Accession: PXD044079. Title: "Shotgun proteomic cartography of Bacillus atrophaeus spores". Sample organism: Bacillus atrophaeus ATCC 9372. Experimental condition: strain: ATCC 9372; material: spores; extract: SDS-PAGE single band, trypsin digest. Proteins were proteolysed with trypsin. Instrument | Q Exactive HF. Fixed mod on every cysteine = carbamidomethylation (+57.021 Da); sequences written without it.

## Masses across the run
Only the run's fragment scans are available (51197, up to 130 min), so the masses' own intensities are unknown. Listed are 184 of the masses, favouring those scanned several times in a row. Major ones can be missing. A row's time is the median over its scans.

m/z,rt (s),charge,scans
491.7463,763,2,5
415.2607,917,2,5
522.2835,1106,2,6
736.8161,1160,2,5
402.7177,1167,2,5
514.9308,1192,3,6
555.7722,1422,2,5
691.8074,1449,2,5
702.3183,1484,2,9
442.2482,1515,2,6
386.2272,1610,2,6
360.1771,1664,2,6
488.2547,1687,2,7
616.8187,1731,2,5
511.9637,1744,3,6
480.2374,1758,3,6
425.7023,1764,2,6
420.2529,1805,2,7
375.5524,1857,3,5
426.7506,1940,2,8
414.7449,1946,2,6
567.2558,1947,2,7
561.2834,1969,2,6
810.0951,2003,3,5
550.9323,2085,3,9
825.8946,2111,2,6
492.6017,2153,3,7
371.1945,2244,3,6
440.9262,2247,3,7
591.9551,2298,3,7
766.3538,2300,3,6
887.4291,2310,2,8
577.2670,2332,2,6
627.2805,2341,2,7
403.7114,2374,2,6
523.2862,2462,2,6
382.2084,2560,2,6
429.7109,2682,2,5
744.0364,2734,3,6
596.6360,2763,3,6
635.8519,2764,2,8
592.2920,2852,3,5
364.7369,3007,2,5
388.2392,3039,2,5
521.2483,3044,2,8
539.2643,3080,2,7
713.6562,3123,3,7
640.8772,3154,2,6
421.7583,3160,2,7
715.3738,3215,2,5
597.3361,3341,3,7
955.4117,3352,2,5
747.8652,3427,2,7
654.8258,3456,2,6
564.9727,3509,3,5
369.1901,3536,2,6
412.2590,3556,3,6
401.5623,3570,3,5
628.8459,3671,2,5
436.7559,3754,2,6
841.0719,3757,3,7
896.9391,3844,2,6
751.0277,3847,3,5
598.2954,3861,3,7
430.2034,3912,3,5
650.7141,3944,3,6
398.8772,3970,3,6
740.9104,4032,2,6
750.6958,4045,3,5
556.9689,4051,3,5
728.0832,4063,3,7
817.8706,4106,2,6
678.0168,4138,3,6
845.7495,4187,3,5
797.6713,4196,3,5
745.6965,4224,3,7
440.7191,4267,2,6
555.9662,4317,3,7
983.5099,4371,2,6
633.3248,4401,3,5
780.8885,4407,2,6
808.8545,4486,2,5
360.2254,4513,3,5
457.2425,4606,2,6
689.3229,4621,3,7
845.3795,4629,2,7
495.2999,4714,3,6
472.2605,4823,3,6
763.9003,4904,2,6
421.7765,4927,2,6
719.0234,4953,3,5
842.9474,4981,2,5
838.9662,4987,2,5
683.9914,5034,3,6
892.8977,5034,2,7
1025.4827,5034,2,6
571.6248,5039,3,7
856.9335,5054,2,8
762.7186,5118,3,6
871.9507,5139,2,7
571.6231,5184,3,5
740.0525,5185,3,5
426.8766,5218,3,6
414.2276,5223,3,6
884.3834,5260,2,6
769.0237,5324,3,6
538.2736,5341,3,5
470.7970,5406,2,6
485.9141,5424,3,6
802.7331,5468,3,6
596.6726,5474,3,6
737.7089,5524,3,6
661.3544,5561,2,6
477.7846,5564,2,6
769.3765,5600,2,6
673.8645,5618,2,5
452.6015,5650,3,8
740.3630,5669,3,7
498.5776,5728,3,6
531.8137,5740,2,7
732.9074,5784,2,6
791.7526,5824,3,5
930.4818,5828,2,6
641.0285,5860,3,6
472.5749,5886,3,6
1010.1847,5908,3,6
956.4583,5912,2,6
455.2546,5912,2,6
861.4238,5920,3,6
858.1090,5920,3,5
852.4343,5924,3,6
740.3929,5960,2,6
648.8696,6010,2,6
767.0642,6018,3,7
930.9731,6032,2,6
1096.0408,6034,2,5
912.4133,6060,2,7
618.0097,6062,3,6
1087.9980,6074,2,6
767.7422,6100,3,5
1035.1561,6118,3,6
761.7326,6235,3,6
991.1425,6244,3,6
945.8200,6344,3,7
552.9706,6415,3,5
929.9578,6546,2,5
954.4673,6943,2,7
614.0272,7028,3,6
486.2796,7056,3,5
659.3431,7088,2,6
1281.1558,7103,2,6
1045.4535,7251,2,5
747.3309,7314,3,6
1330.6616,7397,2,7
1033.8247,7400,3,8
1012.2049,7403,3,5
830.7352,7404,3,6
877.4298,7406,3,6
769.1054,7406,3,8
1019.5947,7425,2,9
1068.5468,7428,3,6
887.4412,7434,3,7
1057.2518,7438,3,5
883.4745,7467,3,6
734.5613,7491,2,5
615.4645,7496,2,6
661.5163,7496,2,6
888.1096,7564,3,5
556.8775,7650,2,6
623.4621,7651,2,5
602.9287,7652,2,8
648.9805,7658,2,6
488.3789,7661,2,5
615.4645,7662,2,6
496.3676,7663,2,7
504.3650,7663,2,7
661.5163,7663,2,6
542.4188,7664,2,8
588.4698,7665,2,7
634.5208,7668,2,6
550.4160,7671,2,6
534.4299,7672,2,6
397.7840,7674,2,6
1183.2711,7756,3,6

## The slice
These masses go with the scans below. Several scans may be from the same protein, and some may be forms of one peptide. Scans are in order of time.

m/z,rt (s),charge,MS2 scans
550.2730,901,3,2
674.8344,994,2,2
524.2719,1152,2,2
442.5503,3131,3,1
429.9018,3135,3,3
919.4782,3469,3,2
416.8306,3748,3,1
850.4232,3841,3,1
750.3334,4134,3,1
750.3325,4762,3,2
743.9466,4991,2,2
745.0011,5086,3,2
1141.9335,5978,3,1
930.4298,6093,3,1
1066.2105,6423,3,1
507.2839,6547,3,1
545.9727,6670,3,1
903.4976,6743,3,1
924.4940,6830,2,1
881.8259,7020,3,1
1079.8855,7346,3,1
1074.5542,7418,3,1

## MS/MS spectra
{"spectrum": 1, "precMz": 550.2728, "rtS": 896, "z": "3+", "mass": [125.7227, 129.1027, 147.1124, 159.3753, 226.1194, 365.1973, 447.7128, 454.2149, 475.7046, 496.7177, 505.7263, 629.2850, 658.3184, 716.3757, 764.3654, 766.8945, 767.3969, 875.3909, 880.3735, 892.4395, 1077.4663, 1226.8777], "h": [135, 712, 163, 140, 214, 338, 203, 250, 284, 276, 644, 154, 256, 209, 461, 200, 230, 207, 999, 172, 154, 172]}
Rank 1: DGKKNDVQNNQFNK - good
Labelled peaks: y1 at 147.1124 | y6 at 764.3654 | y7 at 892.4395 | y13 2+ at 767.3969 | b6 at 658.3184 | y1-H2O at 129.1027 | y7-NH3 at 875.3909

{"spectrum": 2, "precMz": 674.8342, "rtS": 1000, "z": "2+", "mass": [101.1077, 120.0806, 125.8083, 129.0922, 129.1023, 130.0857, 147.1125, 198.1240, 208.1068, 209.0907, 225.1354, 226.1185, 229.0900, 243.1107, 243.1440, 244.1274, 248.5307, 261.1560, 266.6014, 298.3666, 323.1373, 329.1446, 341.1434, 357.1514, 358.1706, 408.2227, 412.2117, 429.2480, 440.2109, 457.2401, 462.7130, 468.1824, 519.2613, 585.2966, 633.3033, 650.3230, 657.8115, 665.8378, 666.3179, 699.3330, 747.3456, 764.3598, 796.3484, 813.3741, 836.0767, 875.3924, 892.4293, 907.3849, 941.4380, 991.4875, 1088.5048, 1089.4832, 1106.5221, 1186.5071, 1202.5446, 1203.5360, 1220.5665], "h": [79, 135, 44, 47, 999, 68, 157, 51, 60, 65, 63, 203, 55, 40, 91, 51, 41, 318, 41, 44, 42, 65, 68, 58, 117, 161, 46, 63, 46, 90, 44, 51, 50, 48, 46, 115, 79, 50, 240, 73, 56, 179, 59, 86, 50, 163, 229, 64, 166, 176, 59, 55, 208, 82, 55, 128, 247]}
Relative to scan 1, the neutral mass is about 300.14 Da lighter. Shared peaks include scan 1's y1, y6 and y7. Moved by the same mass: scan 1's b6 to 358.1706 (b3 here).
Rank 1: KNDVQNNQFNK - firm
Labelled peaks: y1 at 147.1125 | y2 at 261.1560 | y3 at 408.2227 | y5 at 650.3230 | y6 at 764.3598 | y7 at 892.4293 | y8 at 991.4875 | y9 at 1106.5221 | y10 at 1220.5665 | b2 at 243.1440 | b3 at 358.1706 | b4 at 457.2401 | b5 at 585.2966 | b6 at 699.3330 | b7 at 813.3741 | b8 at 941.4380 | b9 at 1088.5048 | b10 at 1202.5446 | y1-H2O at 129.1023 | y1-NH3 at 130.0857 | y2-NH3 at 244.1274 | y4-NH3 at 519.2613 | y5-NH3 at 633.3033 | y6-NH3 at 747.3456 | y7-NH3 at 875.3924 | y9-NH3 at 1089.4832 | y10-NH3 at 1203.5360 | b2-H2O at 225.1354 | b2-NH3 at 226.1185 | b3-NH3 at 341.1434 | b4-NH3 at 440.2109 | b7-NH3 at 796.3484 | b8-NH3 2+ at 462.7130 | a1 at 101.1077 | precursor-H2O 2+ at 665.8378 | precursor-NH3 2+ at 666.3179 | int NN at 229.0900 | int NDV at 329.1446 | int QNN at 357.1514 | imm(F) at 120.0806

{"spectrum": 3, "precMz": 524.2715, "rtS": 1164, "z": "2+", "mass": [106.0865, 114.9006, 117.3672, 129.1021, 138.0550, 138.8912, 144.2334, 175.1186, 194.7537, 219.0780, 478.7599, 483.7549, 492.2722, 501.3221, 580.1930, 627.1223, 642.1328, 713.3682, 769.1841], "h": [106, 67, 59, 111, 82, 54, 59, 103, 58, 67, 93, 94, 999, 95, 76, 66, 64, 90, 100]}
Rank 1: AM[+15.9949]VNDLGRR - good
Labelled peaks: y1 at 175.1186 | y4 at 501.3221 | b2 at 219.0780 | y6-NH3 at 713.3682 | precursor-CH4SO 2+ at 492.2722

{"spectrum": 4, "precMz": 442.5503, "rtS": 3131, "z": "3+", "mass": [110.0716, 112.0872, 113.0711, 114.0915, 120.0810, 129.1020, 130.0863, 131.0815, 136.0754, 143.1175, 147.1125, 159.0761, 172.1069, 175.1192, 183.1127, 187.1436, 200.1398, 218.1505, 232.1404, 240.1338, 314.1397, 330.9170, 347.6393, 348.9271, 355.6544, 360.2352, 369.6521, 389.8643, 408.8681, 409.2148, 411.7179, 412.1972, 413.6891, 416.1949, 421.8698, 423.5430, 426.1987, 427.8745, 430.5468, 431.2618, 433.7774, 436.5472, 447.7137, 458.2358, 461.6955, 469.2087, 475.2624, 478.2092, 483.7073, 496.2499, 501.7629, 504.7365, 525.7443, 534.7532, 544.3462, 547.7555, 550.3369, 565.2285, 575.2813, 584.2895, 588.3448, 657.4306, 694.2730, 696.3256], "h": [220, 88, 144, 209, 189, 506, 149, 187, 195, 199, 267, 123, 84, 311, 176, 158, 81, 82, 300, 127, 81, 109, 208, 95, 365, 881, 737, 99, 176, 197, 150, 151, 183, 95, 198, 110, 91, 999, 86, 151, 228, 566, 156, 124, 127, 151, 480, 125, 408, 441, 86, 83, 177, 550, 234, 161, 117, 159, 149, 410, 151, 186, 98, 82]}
Rank 1: GTVIEAELDKGR and a calcium ion in place of two protons (+37.947 Da), position not fixed by the fragments - good
Labelled peaks: y1 at 175.1192 | y2 at 232.1404 | y3 at 360.2352 | y4 at 475.2624 | y5 at 588.3448 | y7 2+ at 413.6891 | y8 2+ at 478.2092 | y9 2+ at 534.7532 | y10 2+ at 584.2895 | y11 3+ at 423.5430 | b2 at 159.0761 | b10 2+ at 547.7555 | y3-NH3 2+ at 172.1069 | y4-NH3 at 458.2358 | y8-H2O 2+ at 469.2087 | y9-H2O 2+ at 525.7443 | y10-H2O 2+ at 575.2813 | b3-H2O at 240.1338 | a2 at 131.0815 | precursor-H2O 3+ at 436.5472 | imm(R-NH3) at 112.0872

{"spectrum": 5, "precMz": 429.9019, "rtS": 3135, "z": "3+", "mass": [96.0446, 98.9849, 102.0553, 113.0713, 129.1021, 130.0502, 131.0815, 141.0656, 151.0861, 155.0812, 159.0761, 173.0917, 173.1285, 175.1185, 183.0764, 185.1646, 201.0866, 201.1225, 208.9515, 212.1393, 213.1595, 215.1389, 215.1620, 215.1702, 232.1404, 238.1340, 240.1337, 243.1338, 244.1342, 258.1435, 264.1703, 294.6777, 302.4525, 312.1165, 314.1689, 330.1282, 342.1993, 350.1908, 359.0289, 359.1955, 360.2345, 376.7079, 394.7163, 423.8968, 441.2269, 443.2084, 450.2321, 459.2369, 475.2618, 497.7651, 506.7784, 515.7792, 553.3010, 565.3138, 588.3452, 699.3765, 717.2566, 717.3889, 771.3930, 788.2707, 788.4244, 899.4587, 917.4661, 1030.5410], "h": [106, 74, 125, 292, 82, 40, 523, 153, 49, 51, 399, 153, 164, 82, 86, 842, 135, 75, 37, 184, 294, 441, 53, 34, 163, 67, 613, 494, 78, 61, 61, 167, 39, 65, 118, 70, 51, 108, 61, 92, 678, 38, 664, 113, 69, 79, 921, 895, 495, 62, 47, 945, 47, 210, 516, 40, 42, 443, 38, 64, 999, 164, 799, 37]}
Against scan 4, this peptide measures about 37.95 Da lighter. The peaks in common include scan 4's b2, y1, y2, y3, y4 and y5. Moved by the same mass, divided by the ion's charge: scan 4's y7 2+ to 394.7163, y8 2+ to 459.2369, y9 2+ to 515.7792, y10 2+ to 565.3138.
Rank 1: GTVIEAELDKGR - firm
Labelled peaks: y1 at 175.1185 | y2 at 232.1404 | y3 at 360.2345 | y4 at 475.2618 | y4 2+ at 238.1340 | y5 at 588.3452 | y5 2+ at 294.6777 | y6 at 717.3889 | y6 2+ at 359.1955 | y7 at 788.4244 | y7 2+ at 394.7163 | y8 at 917.4661 | y8 2+ at 459.2369 | y9 at 1030.5410 | y9 2+ at 515.7792 | y10 2+ at 565.3138 | b2 at 159.0761 | b3 at 258.1435 | y6-H2O at 699.3765 | y6-H2O 2+ at 350.1908 | y7-NH3 at 771.3930 | y8-H2O at 899.4587 | y8-H2O 2+ at 450.2321 | y9-H2O 2+ at 506.7784 | b2-H2O at 141.0656 | b3-H2O at 240.1337 | b6-H2O at 553.3010 | a2 at 131.0815 | precursor-H2O 3+ at 423.8968 | int EA-CO at 173.0917 | int TV-CO at 173.1285 | int EA-H2O at 183.0764 | int VI-CO at 185.1646 | int EA at 201.0866 | int TV at 201.1225 | int VI at 213.1595 | int IE-CO at 215.1389 | int IE at 243.1338 | int EAE-H2O at 312.1165 | int IEA at 314.1689 | int EAE at 330.1282 | int VIE at 342.1993 | imm(E) at 102.0553

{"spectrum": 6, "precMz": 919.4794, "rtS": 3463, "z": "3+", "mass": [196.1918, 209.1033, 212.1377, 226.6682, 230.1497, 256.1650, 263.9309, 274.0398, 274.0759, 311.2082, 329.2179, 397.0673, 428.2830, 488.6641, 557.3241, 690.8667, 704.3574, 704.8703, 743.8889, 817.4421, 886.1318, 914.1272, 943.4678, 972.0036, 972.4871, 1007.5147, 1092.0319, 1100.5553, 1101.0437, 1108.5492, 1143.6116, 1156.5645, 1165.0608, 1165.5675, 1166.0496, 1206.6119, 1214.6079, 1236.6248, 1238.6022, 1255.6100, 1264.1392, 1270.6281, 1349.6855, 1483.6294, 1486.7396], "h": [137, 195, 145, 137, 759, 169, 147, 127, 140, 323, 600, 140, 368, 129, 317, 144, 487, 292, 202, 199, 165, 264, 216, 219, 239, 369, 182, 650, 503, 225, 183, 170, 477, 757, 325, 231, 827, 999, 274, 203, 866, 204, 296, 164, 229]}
Rank 1: TKVVEGEAGGITQHIGAYQIEENGKK - good
Labelled peaks: y6 at 704.3574 | y7 at 817.4421 | y9 at 1108.5492 | y11 at 1236.6248 | y12 at 1349.6855 | y13 at 1486.7396 | y13 2+ at 743.8889 | y18 2+ at 972.0036 | y19 2+ at 1007.5147 | y21 2+ at 1100.5553 | y22 2+ at 1165.0608 | y23 2+ at 1214.6079 | y24 2+ at 1264.1392 | b2 at 230.1497 | b3 at 329.2179 | b4 at 428.2830 | b5 at 557.3241 | y21-NH3 2+ at 1092.0319 | y22-NH3 2+ at 1156.5645 | y24-NH3 2+ at 1255.6100 | b2-H2O at 212.1377 | b3-H2O at 311.2082 | y22 2+ iso1 at 1165.5675

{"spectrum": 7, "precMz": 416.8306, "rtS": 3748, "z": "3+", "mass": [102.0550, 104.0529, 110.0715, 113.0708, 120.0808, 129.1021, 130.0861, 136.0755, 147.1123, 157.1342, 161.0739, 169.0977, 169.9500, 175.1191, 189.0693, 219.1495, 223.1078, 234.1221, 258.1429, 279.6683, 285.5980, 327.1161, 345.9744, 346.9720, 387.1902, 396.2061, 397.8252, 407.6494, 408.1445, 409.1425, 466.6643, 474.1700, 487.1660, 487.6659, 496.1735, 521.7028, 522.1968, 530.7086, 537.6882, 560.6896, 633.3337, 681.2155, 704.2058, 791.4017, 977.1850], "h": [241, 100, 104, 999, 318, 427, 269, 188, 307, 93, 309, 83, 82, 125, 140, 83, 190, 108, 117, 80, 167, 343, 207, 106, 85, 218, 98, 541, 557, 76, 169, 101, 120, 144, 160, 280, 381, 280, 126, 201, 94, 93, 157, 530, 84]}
Rank 1: GMLDPEYEEK with a calcium ion in place of two protons (+37.947 Da) (unlocalised) - tentative
Labelled peaks: y1 at 147.1123 | y7 2+ at 474.1700 | y8 2+ at 530.7086 | y9 3+ at 397.8252 | b2 at 189.0693 | b6 at 681.2155 | y1-H2O at 129.1021 | y1-NH3 at 130.0861 | y2-H2O at 258.1429 | y3-H2O at 387.1902 | y8-H2O 2+ at 521.7028 | y8-NH3 2+ at 522.1968 | a2 at 161.0739 | imm(E) at 102.0550 | imm(M) at 104.0529 | imm(Y) at 136.0755

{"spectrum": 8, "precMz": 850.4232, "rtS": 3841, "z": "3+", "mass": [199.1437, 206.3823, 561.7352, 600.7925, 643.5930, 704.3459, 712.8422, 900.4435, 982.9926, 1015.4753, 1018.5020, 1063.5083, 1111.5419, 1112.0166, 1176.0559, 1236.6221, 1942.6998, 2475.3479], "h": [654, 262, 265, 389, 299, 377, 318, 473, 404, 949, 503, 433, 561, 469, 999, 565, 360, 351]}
Rank 1: no peptide assigned

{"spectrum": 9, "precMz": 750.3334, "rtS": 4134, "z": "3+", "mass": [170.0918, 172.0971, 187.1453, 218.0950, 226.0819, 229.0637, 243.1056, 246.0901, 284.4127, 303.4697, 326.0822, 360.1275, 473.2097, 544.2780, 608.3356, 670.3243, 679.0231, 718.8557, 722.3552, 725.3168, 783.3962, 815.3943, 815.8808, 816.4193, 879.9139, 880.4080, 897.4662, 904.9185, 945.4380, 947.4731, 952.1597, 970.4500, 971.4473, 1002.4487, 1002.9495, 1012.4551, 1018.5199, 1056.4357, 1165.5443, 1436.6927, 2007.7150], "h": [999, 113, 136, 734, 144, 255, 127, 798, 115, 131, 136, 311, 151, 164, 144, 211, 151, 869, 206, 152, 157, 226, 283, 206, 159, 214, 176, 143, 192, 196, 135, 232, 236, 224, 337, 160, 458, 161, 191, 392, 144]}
Rank 1: NMNMEVNNHM[+15.9949]AMIEENAIK - good
Labelled peaks: y8 at 947.4731 | y9 at 1018.5199 | y10 at 1165.5443 | y14 2+ at 815.3943 | y15 2+ at 879.9139 | y16 2+ at 945.4380 | y17 2+ at 1002.4487 | b2 at 246.0901 | b3 at 360.1275 | y17-CH4SO 2+ at 970.4500 | b2-NH3 at 229.0637 | a2 at 218.0950 | y15 2+ iso1 at 880.4080 | y17 2+ iso1 at 1002.9495

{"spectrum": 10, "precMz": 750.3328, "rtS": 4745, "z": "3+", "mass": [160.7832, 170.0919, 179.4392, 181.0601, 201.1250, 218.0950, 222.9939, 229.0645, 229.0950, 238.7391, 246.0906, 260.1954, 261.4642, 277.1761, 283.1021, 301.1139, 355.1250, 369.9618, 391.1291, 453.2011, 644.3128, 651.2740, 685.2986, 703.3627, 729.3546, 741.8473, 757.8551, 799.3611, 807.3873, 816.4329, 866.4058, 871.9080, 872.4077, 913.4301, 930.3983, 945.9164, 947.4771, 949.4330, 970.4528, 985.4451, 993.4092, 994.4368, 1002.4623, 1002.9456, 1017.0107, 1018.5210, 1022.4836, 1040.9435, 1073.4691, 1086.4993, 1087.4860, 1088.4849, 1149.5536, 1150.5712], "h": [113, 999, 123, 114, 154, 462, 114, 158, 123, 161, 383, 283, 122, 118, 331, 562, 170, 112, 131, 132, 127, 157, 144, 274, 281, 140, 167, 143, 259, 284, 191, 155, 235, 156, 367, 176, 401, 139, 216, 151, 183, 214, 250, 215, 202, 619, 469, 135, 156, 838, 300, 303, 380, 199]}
The same precursor as scan 9, but 10 min later. A modification may sit on another residue here, which would move the fragments between the two sites. Shared peaks include scan 9's b2, y8, y9 and y17 2+.
Rank 1: NMNM[+15.9949]EVNNHMAMIEENAIK - firm
Labelled peaks: y2 at 260.1954 | y6 at 703.3627 | y7 at 816.4329 | y8 at 947.4771 | y9 at 1018.5210 | y10 at 1149.5536 | y13 2+ at 757.8551 | y14 2+ at 807.3873 | y15 2+ at 871.9080 | y17 2+ at 1002.4623 | b2 at 246.0906 | y17-CH4SO 2+ at 970.4528 | b2-NH3 at 229.0645 | a2 at 218.0950 | int NM[+15.9949]E at 391.1291 | y15 2+ iso1 at 872.4077

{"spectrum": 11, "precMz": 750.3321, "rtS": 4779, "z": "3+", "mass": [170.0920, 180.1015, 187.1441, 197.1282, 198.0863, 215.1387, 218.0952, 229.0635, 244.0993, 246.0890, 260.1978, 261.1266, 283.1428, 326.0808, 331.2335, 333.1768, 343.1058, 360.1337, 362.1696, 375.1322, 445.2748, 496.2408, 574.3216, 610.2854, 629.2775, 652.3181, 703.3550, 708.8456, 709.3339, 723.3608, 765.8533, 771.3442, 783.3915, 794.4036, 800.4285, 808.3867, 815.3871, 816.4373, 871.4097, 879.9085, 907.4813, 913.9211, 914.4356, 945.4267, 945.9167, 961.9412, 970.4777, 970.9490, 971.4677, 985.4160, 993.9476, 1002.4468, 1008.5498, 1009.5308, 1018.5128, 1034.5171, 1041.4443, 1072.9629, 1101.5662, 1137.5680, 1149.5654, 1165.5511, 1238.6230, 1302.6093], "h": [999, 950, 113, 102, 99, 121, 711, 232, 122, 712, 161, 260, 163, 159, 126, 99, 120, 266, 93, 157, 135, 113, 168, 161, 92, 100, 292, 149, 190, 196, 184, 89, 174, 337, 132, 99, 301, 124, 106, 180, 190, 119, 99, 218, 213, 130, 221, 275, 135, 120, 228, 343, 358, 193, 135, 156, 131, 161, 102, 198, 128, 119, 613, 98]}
Same precursor as scan 10. A modification may sit on another residue here, which would move the fragments between the two sites. The peaks in common include scan 10's b2, y2, y6, y7 and y17 2+.
Rank 1: NMNMEVNNHMAM[+15.9949]IEENAIK - fair or NMNMEVNNHM[+15.9949]AMIEENAIK - speculative
Labelled peaks for the first candidate: y2 at 260.1978 | y3 at 331.2335 | y4 at 445.2748 | y5 at 574.3216 | y6 at 703.3550 | y7 at 816.4373 | y9 at 1034.5171 | y10 at 1165.5511 | y11 at 1302.6093 | y12 2+ at 708.8456 | y13 2+ at 765.8533 | y14 2+ at 815.3871 | y15 2+ at 879.9085 | y16 2+ at 945.4267 | y17 2+ at 1002.4468 | b2 at 246.0890 | b3 at 360.1337 | y11-CH4SO at 1238.6230 | y14-CH4SO 2+ at 783.3915 | y15-NH3 2+ at 871.4097 | y17-NH3 2+ at 993.9476 | b2-NH3 at 229.0635 | b3-NH3 at 343.1058 | a2 at 218.0952 | int NME at 375.1322

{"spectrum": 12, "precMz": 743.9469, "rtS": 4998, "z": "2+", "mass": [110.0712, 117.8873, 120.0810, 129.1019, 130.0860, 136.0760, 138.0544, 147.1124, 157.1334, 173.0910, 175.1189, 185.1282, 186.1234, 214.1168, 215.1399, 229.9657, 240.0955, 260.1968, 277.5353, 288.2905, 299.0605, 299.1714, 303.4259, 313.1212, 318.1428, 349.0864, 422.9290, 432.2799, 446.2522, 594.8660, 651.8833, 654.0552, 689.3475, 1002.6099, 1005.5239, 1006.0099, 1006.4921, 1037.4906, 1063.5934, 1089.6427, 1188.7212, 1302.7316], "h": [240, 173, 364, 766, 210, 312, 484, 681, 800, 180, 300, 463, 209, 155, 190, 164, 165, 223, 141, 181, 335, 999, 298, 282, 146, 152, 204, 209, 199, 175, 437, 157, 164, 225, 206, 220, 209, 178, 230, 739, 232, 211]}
Rank 1: AINVSSKEILTALK - firm
Labelled peaks: y1 at 147.1124 | y2 at 260.1968 | y4 at 432.2799 | y9 at 1002.6099 | y10 at 1089.6427 | y11 at 1188.7212 | y11 2+ at 594.8660 | y12 2+ at 651.8833 | b2 at 185.1282 | b3 at 299.1714 | y1-H2O at 129.1019 | y1-NH3 at 130.0860 | a2 at 157.1334 | int TA at 173.0910 | int NV-CO at 186.1234 | int NV at 214.1168 | int LT at 215.1399

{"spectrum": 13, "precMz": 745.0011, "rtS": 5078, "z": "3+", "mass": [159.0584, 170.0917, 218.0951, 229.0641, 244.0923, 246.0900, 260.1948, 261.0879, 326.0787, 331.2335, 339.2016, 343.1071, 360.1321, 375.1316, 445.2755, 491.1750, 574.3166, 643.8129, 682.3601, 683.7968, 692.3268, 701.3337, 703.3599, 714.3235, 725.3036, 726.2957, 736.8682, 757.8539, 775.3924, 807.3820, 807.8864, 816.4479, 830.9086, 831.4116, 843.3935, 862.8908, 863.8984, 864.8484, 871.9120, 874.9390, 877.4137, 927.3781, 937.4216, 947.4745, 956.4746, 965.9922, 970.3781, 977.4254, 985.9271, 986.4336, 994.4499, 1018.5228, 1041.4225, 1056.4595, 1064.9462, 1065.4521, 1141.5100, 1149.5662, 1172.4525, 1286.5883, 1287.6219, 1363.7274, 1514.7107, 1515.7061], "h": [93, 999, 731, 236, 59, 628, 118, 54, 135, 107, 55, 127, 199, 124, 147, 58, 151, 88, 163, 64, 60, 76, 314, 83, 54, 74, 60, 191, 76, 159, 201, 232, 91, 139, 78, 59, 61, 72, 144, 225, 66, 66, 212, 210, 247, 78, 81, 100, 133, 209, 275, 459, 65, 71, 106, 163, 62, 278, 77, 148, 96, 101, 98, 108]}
Compared with scan 10, the neutral mass is about 16.00 Da lighter. Shared peaks include that scan's y6, y7, y8, y9, y10, y13 2+, y14 2+ and y15 2+. Moved by the same mass, divided by the ion's charge: that scan's y17 2+ to 994.4499.
Rank 1: NMNMEVNNHMAMIEENAIK - firm
Labelled peaks: y2 at 260.1948 | y3 at 331.2335 | y4 at 445.2755 | y5 at 574.3166 | y6 at 703.3599 | y7 at 816.4479 | y8 at 947.4745 | y9 at 1018.5228 | y10 at 1149.5662 | y11 2+ at 643.8129 | y13 at 1514.7107 | y13 2+ at 757.8539 | y14 2+ at 807.3820 | y15 2+ at 871.9120 | y16 2+ at 937.4216 | y17 2+ at 994.4499 | b2 at 246.0900 | b3 at 360.1321 | b4 at 491.1750 | y12-NH3 2+ at 692.3268 | y17-NH3 2+ at 985.9271 | b2-NH3 at 229.0641 | b3-NH3 at 343.1071 | a2 at 218.0951 | int EN at 244.0923 | int ME at 261.0879 | int NME at 375.1316 | y14 2+ iso1 at 807.8864 | y17-NH3 2+ iso1 at 986.4336 | y13 iso1 at 1515.7061

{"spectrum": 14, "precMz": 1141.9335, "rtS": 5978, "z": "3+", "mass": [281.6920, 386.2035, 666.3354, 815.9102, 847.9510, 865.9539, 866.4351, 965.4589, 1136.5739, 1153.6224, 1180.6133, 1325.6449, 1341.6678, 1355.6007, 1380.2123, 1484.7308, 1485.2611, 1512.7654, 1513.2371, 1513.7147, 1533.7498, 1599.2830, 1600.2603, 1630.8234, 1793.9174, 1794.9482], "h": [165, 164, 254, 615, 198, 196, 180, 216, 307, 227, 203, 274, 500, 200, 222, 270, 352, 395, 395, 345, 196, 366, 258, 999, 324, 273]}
Rank 1: VKTAGPSTPVEITGLNEVPHAGDQFLVFKDEK - tentative
Labelled peaks: y5 at 666.3354 | y9 at 1153.6224 | y13 at 1533.7498 | y14 at 1630.8234 | y14 2+ at 815.9102 | y24 2+ at 1341.6678 | y28 2+ at 1512.7654 | b17 2+ at 847.9510 | int TGLN at 386.2035

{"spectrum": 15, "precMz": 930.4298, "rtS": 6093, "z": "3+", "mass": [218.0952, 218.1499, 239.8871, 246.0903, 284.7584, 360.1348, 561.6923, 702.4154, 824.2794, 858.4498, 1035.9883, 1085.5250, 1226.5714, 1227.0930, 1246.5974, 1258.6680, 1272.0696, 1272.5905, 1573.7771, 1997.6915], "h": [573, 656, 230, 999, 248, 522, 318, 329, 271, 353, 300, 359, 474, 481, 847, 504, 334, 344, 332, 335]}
Rank 1: NMNMEVN[+0.9840]NHMAMIEENAIKQLDAK - tentative or NMNMEVNN[+0.9840]HMAMIEENAIKQLDAK - tentative
Labelled peaks for the first candidate: y2 at 218.1499 | y6 at 702.4154 | y11 at 1258.6680 | y18 2+ at 1035.9883 | y19 2+ at 1085.5250 | y22 2+ at 1272.5905 | b2 at 246.0903 | b3 at 360.1348 | a2 at 218.0952

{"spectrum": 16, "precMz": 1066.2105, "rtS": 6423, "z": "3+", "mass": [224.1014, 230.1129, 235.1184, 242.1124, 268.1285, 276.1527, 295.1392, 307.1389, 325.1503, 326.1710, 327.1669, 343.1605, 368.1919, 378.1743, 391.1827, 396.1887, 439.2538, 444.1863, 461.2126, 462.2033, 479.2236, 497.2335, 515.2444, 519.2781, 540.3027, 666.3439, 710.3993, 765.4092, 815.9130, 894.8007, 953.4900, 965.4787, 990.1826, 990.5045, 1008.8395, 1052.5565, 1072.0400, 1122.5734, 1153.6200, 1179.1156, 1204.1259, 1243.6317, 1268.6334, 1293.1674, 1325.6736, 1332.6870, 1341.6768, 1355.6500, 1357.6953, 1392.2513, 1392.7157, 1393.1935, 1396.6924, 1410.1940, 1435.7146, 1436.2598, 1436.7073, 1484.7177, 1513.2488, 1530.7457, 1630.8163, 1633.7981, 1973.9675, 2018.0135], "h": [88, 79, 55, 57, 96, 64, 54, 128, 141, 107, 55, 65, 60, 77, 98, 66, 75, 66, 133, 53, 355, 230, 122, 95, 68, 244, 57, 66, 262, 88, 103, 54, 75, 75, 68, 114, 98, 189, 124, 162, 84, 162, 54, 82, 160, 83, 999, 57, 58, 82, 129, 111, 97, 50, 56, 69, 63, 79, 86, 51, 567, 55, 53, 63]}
Rank 1: TAGPSTPVEITGLNEVPHAGDQFLVFKDEK - firm
Labelled peaks: y2 at 276.1527 | y3 at 391.1827 | y4 at 519.2781 | y5 at 666.3439 | y6 at 765.4092 | y9 at 1153.6200 | y10 at 1268.6334 | y11 at 1325.6736 | y12 at 1396.6924 | y14 at 1630.8163 | y14 2+ at 815.9130 | y19 2+ at 1072.0400 | y20 2+ at 1122.5734 | y21 2+ at 1179.1156 | y22 2+ at 1243.6317 | y23 2+ at 1293.1674 | y24 2+ at 1341.6768 | y26 2+ at 1435.7146 | y28 3+ at 1008.8395 | b3 at 230.1129 | b4 at 327.1669 | b6 at 515.2444 | b10 at 953.4900 | y24-H2O 2+ at 1332.6870 | b5-H2O at 396.1887 | b6-H2O at 497.2335 | int GPS-H2O at 224.1014 | int PH at 235.1184 | int GPS at 242.1124 | int NEV-H2O at 325.1503 | int PVE at 326.1710 | int NEV at 343.1605 | int PVEI at 439.2538 | int PVEIT at 540.3027

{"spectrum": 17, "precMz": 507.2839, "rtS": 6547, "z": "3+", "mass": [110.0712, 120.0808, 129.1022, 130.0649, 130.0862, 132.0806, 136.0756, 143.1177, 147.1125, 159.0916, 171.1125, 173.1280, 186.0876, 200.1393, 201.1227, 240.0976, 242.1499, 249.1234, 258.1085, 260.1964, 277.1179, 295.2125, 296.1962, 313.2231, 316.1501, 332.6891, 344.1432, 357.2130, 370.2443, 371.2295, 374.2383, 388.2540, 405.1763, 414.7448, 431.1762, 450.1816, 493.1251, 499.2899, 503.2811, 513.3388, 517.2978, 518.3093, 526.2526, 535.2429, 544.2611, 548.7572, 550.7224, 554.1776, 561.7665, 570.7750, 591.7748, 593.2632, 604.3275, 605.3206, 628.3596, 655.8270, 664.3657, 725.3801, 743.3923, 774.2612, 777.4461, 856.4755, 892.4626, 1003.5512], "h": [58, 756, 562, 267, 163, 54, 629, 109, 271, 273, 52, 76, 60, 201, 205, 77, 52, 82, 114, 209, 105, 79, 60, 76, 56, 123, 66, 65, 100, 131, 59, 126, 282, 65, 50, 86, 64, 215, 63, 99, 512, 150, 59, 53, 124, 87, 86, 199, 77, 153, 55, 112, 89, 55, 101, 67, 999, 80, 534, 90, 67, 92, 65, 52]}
Rank 1: AKLSLDDLFEQIK - firm
Labelled peaks: y1 at 147.1125 | y2 at 260.1964 | y3 at 388.2540 | y4 at 517.2978 | y5 at 664.3657 | y5 2+ at 332.6891 | y6 at 777.4461 | b2 at 200.1393 | b3 at 313.2231 | b5 at 513.3388 | b6 at 628.3596 | b7 at 743.3923 | b8 at 856.4755 | b9 at 1003.5512 | y1-H2O at 129.1022 | y1-NH3 at 130.0862 | y3-H2O at 370.2443 | y3-NH3 at 371.2295 | y4-H2O at 499.2899 | b3-H2O at 295.2125 | b3-NH3 at 296.1962 | b7-H2O at 725.3801 | int LS-CO at 173.1280 | int LS at 201.1227 | int EQ-H2O at 240.0976 | int QI at 242.1499 | int FE-CO at 249.1234 | int EQ at 258.1085 | int FE at 277.1179 | int SLD at 316.1501 | int LDD at 344.1432 | int FEQ at 405.1763 | int SLDD at 431.1762 | imm(F) at 120.0808

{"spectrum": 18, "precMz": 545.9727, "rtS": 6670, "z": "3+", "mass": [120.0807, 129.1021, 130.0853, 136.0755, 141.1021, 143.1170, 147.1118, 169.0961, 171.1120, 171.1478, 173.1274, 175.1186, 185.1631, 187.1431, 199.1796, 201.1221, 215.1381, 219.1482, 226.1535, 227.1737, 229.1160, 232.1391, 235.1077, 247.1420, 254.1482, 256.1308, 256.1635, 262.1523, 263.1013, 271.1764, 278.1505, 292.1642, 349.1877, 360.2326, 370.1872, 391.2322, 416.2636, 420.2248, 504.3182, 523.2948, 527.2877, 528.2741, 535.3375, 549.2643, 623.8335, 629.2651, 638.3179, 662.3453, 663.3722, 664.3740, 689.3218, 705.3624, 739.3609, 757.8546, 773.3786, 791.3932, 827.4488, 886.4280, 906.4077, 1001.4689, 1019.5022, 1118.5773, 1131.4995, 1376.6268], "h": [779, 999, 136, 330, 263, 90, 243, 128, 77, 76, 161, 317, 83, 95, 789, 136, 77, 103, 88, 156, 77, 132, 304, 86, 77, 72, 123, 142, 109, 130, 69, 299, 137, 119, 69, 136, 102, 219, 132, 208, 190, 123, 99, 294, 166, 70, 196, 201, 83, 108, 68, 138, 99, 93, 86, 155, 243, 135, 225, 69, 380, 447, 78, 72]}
Rank 1: IIYKVIDEIEAAMK - firm
Labelled peaks: y1 at 147.1118 | y2 at 278.1505 | y3 at 349.1877 | y4 at 420.2248 | y5 at 549.2643 | y6 at 662.3453 | y7 at 791.3932 | y8 at 906.4077 | y9 at 1019.5022 | y10 at 1118.5773 | y11 2+ at 623.8335 | y12 2+ at 705.3624 | b2 at 227.1737 | y1-H2O at 129.1021 | y1-NH3 at 130.0853 | y7-H2O at 773.3786 | a2 at 199.1796 | int YKV at 391.2322 | imm(Y) at 136.0755

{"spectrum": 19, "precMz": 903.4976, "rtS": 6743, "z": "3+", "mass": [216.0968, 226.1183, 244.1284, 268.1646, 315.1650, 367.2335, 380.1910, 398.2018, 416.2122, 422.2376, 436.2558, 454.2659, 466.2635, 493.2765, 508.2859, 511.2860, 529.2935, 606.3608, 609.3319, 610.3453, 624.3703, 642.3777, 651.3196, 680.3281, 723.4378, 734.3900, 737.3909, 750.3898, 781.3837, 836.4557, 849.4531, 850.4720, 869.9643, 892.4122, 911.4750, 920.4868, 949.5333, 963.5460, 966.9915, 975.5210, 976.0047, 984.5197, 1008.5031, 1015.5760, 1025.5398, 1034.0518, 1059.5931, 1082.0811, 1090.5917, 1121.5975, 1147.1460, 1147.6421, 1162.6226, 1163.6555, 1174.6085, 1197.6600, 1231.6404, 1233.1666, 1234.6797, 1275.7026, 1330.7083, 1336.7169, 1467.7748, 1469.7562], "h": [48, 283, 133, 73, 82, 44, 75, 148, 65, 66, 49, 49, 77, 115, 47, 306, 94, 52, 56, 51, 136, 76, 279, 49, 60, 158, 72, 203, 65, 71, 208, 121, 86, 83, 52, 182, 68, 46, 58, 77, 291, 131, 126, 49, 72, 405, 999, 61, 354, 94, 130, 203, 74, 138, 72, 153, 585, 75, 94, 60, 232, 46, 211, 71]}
Rank 1: GSVATLLVQTGTLHVGDPIVVGNTFGR - firm
Labelled peaks: y6 at 651.3196 | y7 at 750.3898 | y8 at 849.4531 | y10 at 1059.5931 | y11 at 1174.6085 | y12 at 1231.6404 | y13 at 1330.7083 | y14 at 1467.7748 | y14 2+ at 734.3900 | y17 2+ at 869.9643 | y18 2+ at 920.4868 | y19 2+ at 984.5197 | y20 2+ at 1034.0518 | y21 2+ at 1090.5917 | y22 2+ at 1147.1460 | y23 2+ at 1197.6600 | y24 2+ at 1233.1666 | b3 at 244.1284 | b4 at 315.1650 | b5 at 416.2122 | b6 at 529.2935 | b7 at 642.3777 | y18-H2O 2+ at 911.4750 | y19-H2O 2+ at 975.5210 | y19-NH3 2+ at 976.0047 | y20-NH3 2+ at 1025.5398 | y21-NH3 2+ at 1082.0811 | b3-H2O at 226.1183 | b5-H2O at 398.2018 | b6-H2O at 511.2860 | b7-H2O at 624.3703 | b8-H2O at 723.4378 | int NT at 216.0968 | y22 2+ iso1 at 1147.6421

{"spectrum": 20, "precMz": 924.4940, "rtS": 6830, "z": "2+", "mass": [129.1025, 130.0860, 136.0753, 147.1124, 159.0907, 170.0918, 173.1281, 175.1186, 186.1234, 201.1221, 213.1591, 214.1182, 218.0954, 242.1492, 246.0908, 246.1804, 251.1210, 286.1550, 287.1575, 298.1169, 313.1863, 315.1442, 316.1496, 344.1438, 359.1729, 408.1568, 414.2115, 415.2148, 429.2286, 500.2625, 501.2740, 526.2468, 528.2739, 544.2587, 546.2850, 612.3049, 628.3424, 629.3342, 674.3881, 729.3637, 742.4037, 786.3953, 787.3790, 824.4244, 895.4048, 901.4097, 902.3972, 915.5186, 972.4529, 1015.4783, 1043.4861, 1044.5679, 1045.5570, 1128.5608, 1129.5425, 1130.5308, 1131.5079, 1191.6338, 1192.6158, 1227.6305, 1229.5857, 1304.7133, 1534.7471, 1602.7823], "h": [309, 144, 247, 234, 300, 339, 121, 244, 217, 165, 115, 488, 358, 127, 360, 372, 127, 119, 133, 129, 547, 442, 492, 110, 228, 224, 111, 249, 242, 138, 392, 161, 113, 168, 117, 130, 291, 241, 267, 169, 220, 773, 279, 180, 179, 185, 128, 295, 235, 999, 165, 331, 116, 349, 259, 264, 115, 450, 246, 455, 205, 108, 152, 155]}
Rank 1: LSLDDLFEQIKQGDVK - firm
Labelled peaks: y1 at 147.1124 | y2 at 246.1804 | y5 at 546.2850 | y6 at 674.3881 | y8 at 915.5186 | y9 at 1044.5679 | y10 at 1191.6338 | y11 at 1304.7133 | y13 at 1534.7471 | y14 2+ at 824.4244 | b2 at 201.1221 | b4 at 429.2286 | b5 at 544.2587 | b14 at 1602.7823 | y1-H2O at 129.1025 | y1-NH3 at 130.0860 | y5-H2O at 528.2739 | b5-H2O at 526.2468 | b7-H2O at 786.3953 | b9-H2O at 1043.4861 | a2 at 173.1281 | int SLD at 316.1496 | int LDD at 344.1438

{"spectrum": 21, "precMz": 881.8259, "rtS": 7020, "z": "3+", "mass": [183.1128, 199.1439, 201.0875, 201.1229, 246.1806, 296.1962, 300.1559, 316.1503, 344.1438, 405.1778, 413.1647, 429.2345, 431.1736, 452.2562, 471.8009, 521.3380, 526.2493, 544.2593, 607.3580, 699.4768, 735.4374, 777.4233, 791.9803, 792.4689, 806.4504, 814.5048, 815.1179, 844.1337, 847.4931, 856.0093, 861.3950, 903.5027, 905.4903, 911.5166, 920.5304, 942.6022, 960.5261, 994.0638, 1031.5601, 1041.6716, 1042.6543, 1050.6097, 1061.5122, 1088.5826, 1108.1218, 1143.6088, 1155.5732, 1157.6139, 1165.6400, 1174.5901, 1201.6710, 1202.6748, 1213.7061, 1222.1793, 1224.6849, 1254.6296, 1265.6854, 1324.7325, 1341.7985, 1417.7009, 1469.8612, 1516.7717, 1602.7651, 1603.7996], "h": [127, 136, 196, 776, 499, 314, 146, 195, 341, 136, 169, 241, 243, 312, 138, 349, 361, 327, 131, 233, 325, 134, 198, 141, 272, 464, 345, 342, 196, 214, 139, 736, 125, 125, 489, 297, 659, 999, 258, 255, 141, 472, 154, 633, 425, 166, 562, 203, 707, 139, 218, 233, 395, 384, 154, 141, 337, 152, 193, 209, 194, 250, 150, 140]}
Relative to scan 20, the neutral mass is about 795.48 Da heavier. Shared peaks include that scan's b2, b4, b5 and y2. Shifted by that mass, divided by the ion's charge: scan 20's y1 to 942.6022 (y8 here), y6 to 1469.8612 (y13 here), y14 2+ to 1222.1793 (y21 2+ here).
Rank 1: LSLDDLFEQIKQGDVKDINLIVK - firm
Labelled peaks: y2 at 246.1806 | y6 at 699.4768 | y7 at 814.5048 | y8 at 942.6022 | y8 2+ at 471.8009 | y9 at 1041.6716 | y9 2+ at 521.3380 | y11 at 1213.7061 | y11 2+ at 607.3580 | y13 at 1469.8612 | y13 2+ at 735.4374 | y14 2+ at 791.9803 | y15 2+ at 856.0093 | y16 2+ at 920.5304 | y17 2+ at 994.0638 | y18 2+ at 1050.6097 | y19 2+ at 1108.1218 | y20 2+ at 1165.6400 | y20 3+ at 777.4233 | y21 2+ at 1222.1793 | y21 3+ at 815.1179 | y22 2+ at 1265.6854 | y22 3+ at 844.1337 | b2 at 201.1229 | b4 at 429.2345 | b5 at 544.2593 | b9 at 1061.5122 | b10 at 1174.5901 | y12-NH3 at 1324.7325 | y15-NH3 2+ at 847.4931 | y16-H2O 2+ at 911.5166 | b2-H2O at 183.1128 | b3-H2O at 296.1962 | b5-H2O at 526.2493 | int SLD at 316.1503 | int LDD at 344.1438 | int FEQ at 405.1778

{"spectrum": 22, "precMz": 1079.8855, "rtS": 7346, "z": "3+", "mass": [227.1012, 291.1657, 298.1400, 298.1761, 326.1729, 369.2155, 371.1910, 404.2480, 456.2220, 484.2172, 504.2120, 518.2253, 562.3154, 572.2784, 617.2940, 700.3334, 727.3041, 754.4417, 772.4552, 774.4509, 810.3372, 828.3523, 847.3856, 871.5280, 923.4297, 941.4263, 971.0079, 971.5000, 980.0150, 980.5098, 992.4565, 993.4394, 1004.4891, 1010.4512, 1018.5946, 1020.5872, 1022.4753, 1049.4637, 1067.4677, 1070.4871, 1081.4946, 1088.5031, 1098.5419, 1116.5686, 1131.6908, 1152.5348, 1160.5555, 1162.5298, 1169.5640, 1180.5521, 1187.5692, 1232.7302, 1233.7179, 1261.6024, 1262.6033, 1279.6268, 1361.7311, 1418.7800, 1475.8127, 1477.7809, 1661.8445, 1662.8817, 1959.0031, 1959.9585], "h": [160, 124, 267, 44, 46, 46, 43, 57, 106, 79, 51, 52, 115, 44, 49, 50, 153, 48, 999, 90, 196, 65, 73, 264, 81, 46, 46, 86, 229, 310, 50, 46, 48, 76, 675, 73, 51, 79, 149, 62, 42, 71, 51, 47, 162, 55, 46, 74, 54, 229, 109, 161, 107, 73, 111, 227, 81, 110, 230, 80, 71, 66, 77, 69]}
Rank 1: VM[+15.9949]QELTEYGLVPEAWGGETIFVPLSALSGK - firm
Labelled peaks: y3 at 291.1657 | y4 at 404.2480 | y6 at 562.3154 | y8 at 772.4552 | y9 at 871.5280 | y10 at 1018.5946 | y11 at 1131.6908 | y12 at 1232.7302 | y14 at 1418.7800 | y15 at 1475.8127 | y19 at 1959.0031 | y19 2+ at 980.0150 | b4 at 504.2120 | b5 at 617.2940 | b7 at 847.3856 | b8 at 1010.4512 | b9 at 1067.4677 | b10 at 1180.5521 | b11 at 1279.6268 | y8-H2O at 754.4417 | y19-H2O 2+ at 971.0079 | y19-NH3 2+ at 971.5000 | b6-H2O at 700.3334 | b8-NH3 at 993.4394 | b9-H2O at 1049.4637 | b10-H2O at 1162.5298 | b11-H2O at 1261.6024 | b11-NH3 at 1262.6033 | int PE at 227.1012 | int PEA at 298.1400 | int PLS at 298.1761 | int VPE at 326.1729 | int PLSA at 369.2155 | int QEL at 371.1910 | int PEAW at 484.2172 | int M[+15.9949]QEL at 518.2253 | y19 2+ iso1 at 980.5098

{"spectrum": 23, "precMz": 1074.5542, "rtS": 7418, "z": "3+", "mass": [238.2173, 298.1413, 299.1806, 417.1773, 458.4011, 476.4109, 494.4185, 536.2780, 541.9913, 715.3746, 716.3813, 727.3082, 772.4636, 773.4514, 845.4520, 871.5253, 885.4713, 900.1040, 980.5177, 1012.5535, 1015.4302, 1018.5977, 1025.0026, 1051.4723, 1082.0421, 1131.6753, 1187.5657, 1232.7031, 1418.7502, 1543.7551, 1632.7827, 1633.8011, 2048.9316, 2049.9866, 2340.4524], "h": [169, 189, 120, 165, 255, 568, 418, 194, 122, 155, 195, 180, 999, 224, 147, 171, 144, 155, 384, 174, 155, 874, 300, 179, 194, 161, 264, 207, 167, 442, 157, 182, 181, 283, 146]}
Relative to scan 22, the neutral mass is about 15.99 Da lighter. Shared peaks include that scan's y8, y9, y10, y11 and y12. Moved by the same mass: that scan's b9 to 1051.4723.
Rank 1: VMQELTEYGLVPEAWGGETIFVPLSALSGK - tentative
Labelled peaks: y8 at 772.4636 | y9 at 871.5253 | y10 at 1018.5977 | y11 at 1131.6753 | y12 at 1232.7031 | b9 at 1051.4723 | b14-NH3 at 1543.7551 | int PEA at 298.1413

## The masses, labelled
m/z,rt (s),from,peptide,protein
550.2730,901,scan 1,DGKKNDVQNNQFNK,infB
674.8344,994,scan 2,KNDVQNNQFNK,infB
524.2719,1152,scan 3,AM[+15.9949]VNDLGRR,infB
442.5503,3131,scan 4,GTVIEAELDKGR with a calcium ion in place of two protons (+37.947 Da); the site is not settled,infB
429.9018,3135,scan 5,GTVIEAELDKGR,infB
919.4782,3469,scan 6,TKVVEGEAGGITQHIGAYQIEENGKK,infB
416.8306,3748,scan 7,"GMLDPEYEEK plus a calcium ion in place of two protons (+37.947 Da), site not determined (only a guess)","infB, if the peptide is right"
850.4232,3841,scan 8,not assigned,-
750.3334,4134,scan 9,NMNMEVNNHM[+15.9949]AMIEENAIK,infB
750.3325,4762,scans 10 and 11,NMNM[+15.9949]EVNNHMAMIEENAIK,infB
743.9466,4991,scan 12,AINVSSKEILTALK,infB
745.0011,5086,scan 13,NMNMEVNNHMAMIEENAIK,infB
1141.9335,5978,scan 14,VKTAGPSTPVEITGLNEVPHAGDQFLVFKDEK (uncertain),"infB, if the peptide is right"
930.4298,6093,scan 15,NMNMEVN[+0.9840]NHMAMIEENAIKQLDAK (site uncertain),infB
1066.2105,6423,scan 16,TAGPSTPVEITGLNEVPHAGDQFLVFKDEK,infB
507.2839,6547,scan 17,AKLSLDDLFEQIK,infB
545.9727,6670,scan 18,IIYKVIDEIEAAMK,infB
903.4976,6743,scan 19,GSVATLLVQTGTLHVGDPIVVGNTFGR,infB
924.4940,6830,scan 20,LSLDDLFEQIKQGDVK,infB
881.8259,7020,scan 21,LSLDDLFEQIKQGDVKDINLIVK,infB
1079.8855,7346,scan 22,VM[+15.9949]QELTEYGLVPEAWGGETIFVPLSALSGK,infB
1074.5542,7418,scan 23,VMQELTEYGLVPEAWGGETIFVPLSALSGK (uncertain),"infB, if the peptide is right"

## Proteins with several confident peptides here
- Scans 1, 2, 3, 4, 5, 6, 9, 10, 11, 12, 13, 15, 16, 17, 18, 19, 20, 21 and 22: 15 peptides of Translation initiation factor IF-2 (infB, A0ABM5LWF1). These scans cover residues 12-49, 89-102, 246-271, 342-371, 399-437, 440-448, 451-480, 502-526 and 602-615 of its 720 residues. Scans 7, 14 and 23 may belong here too.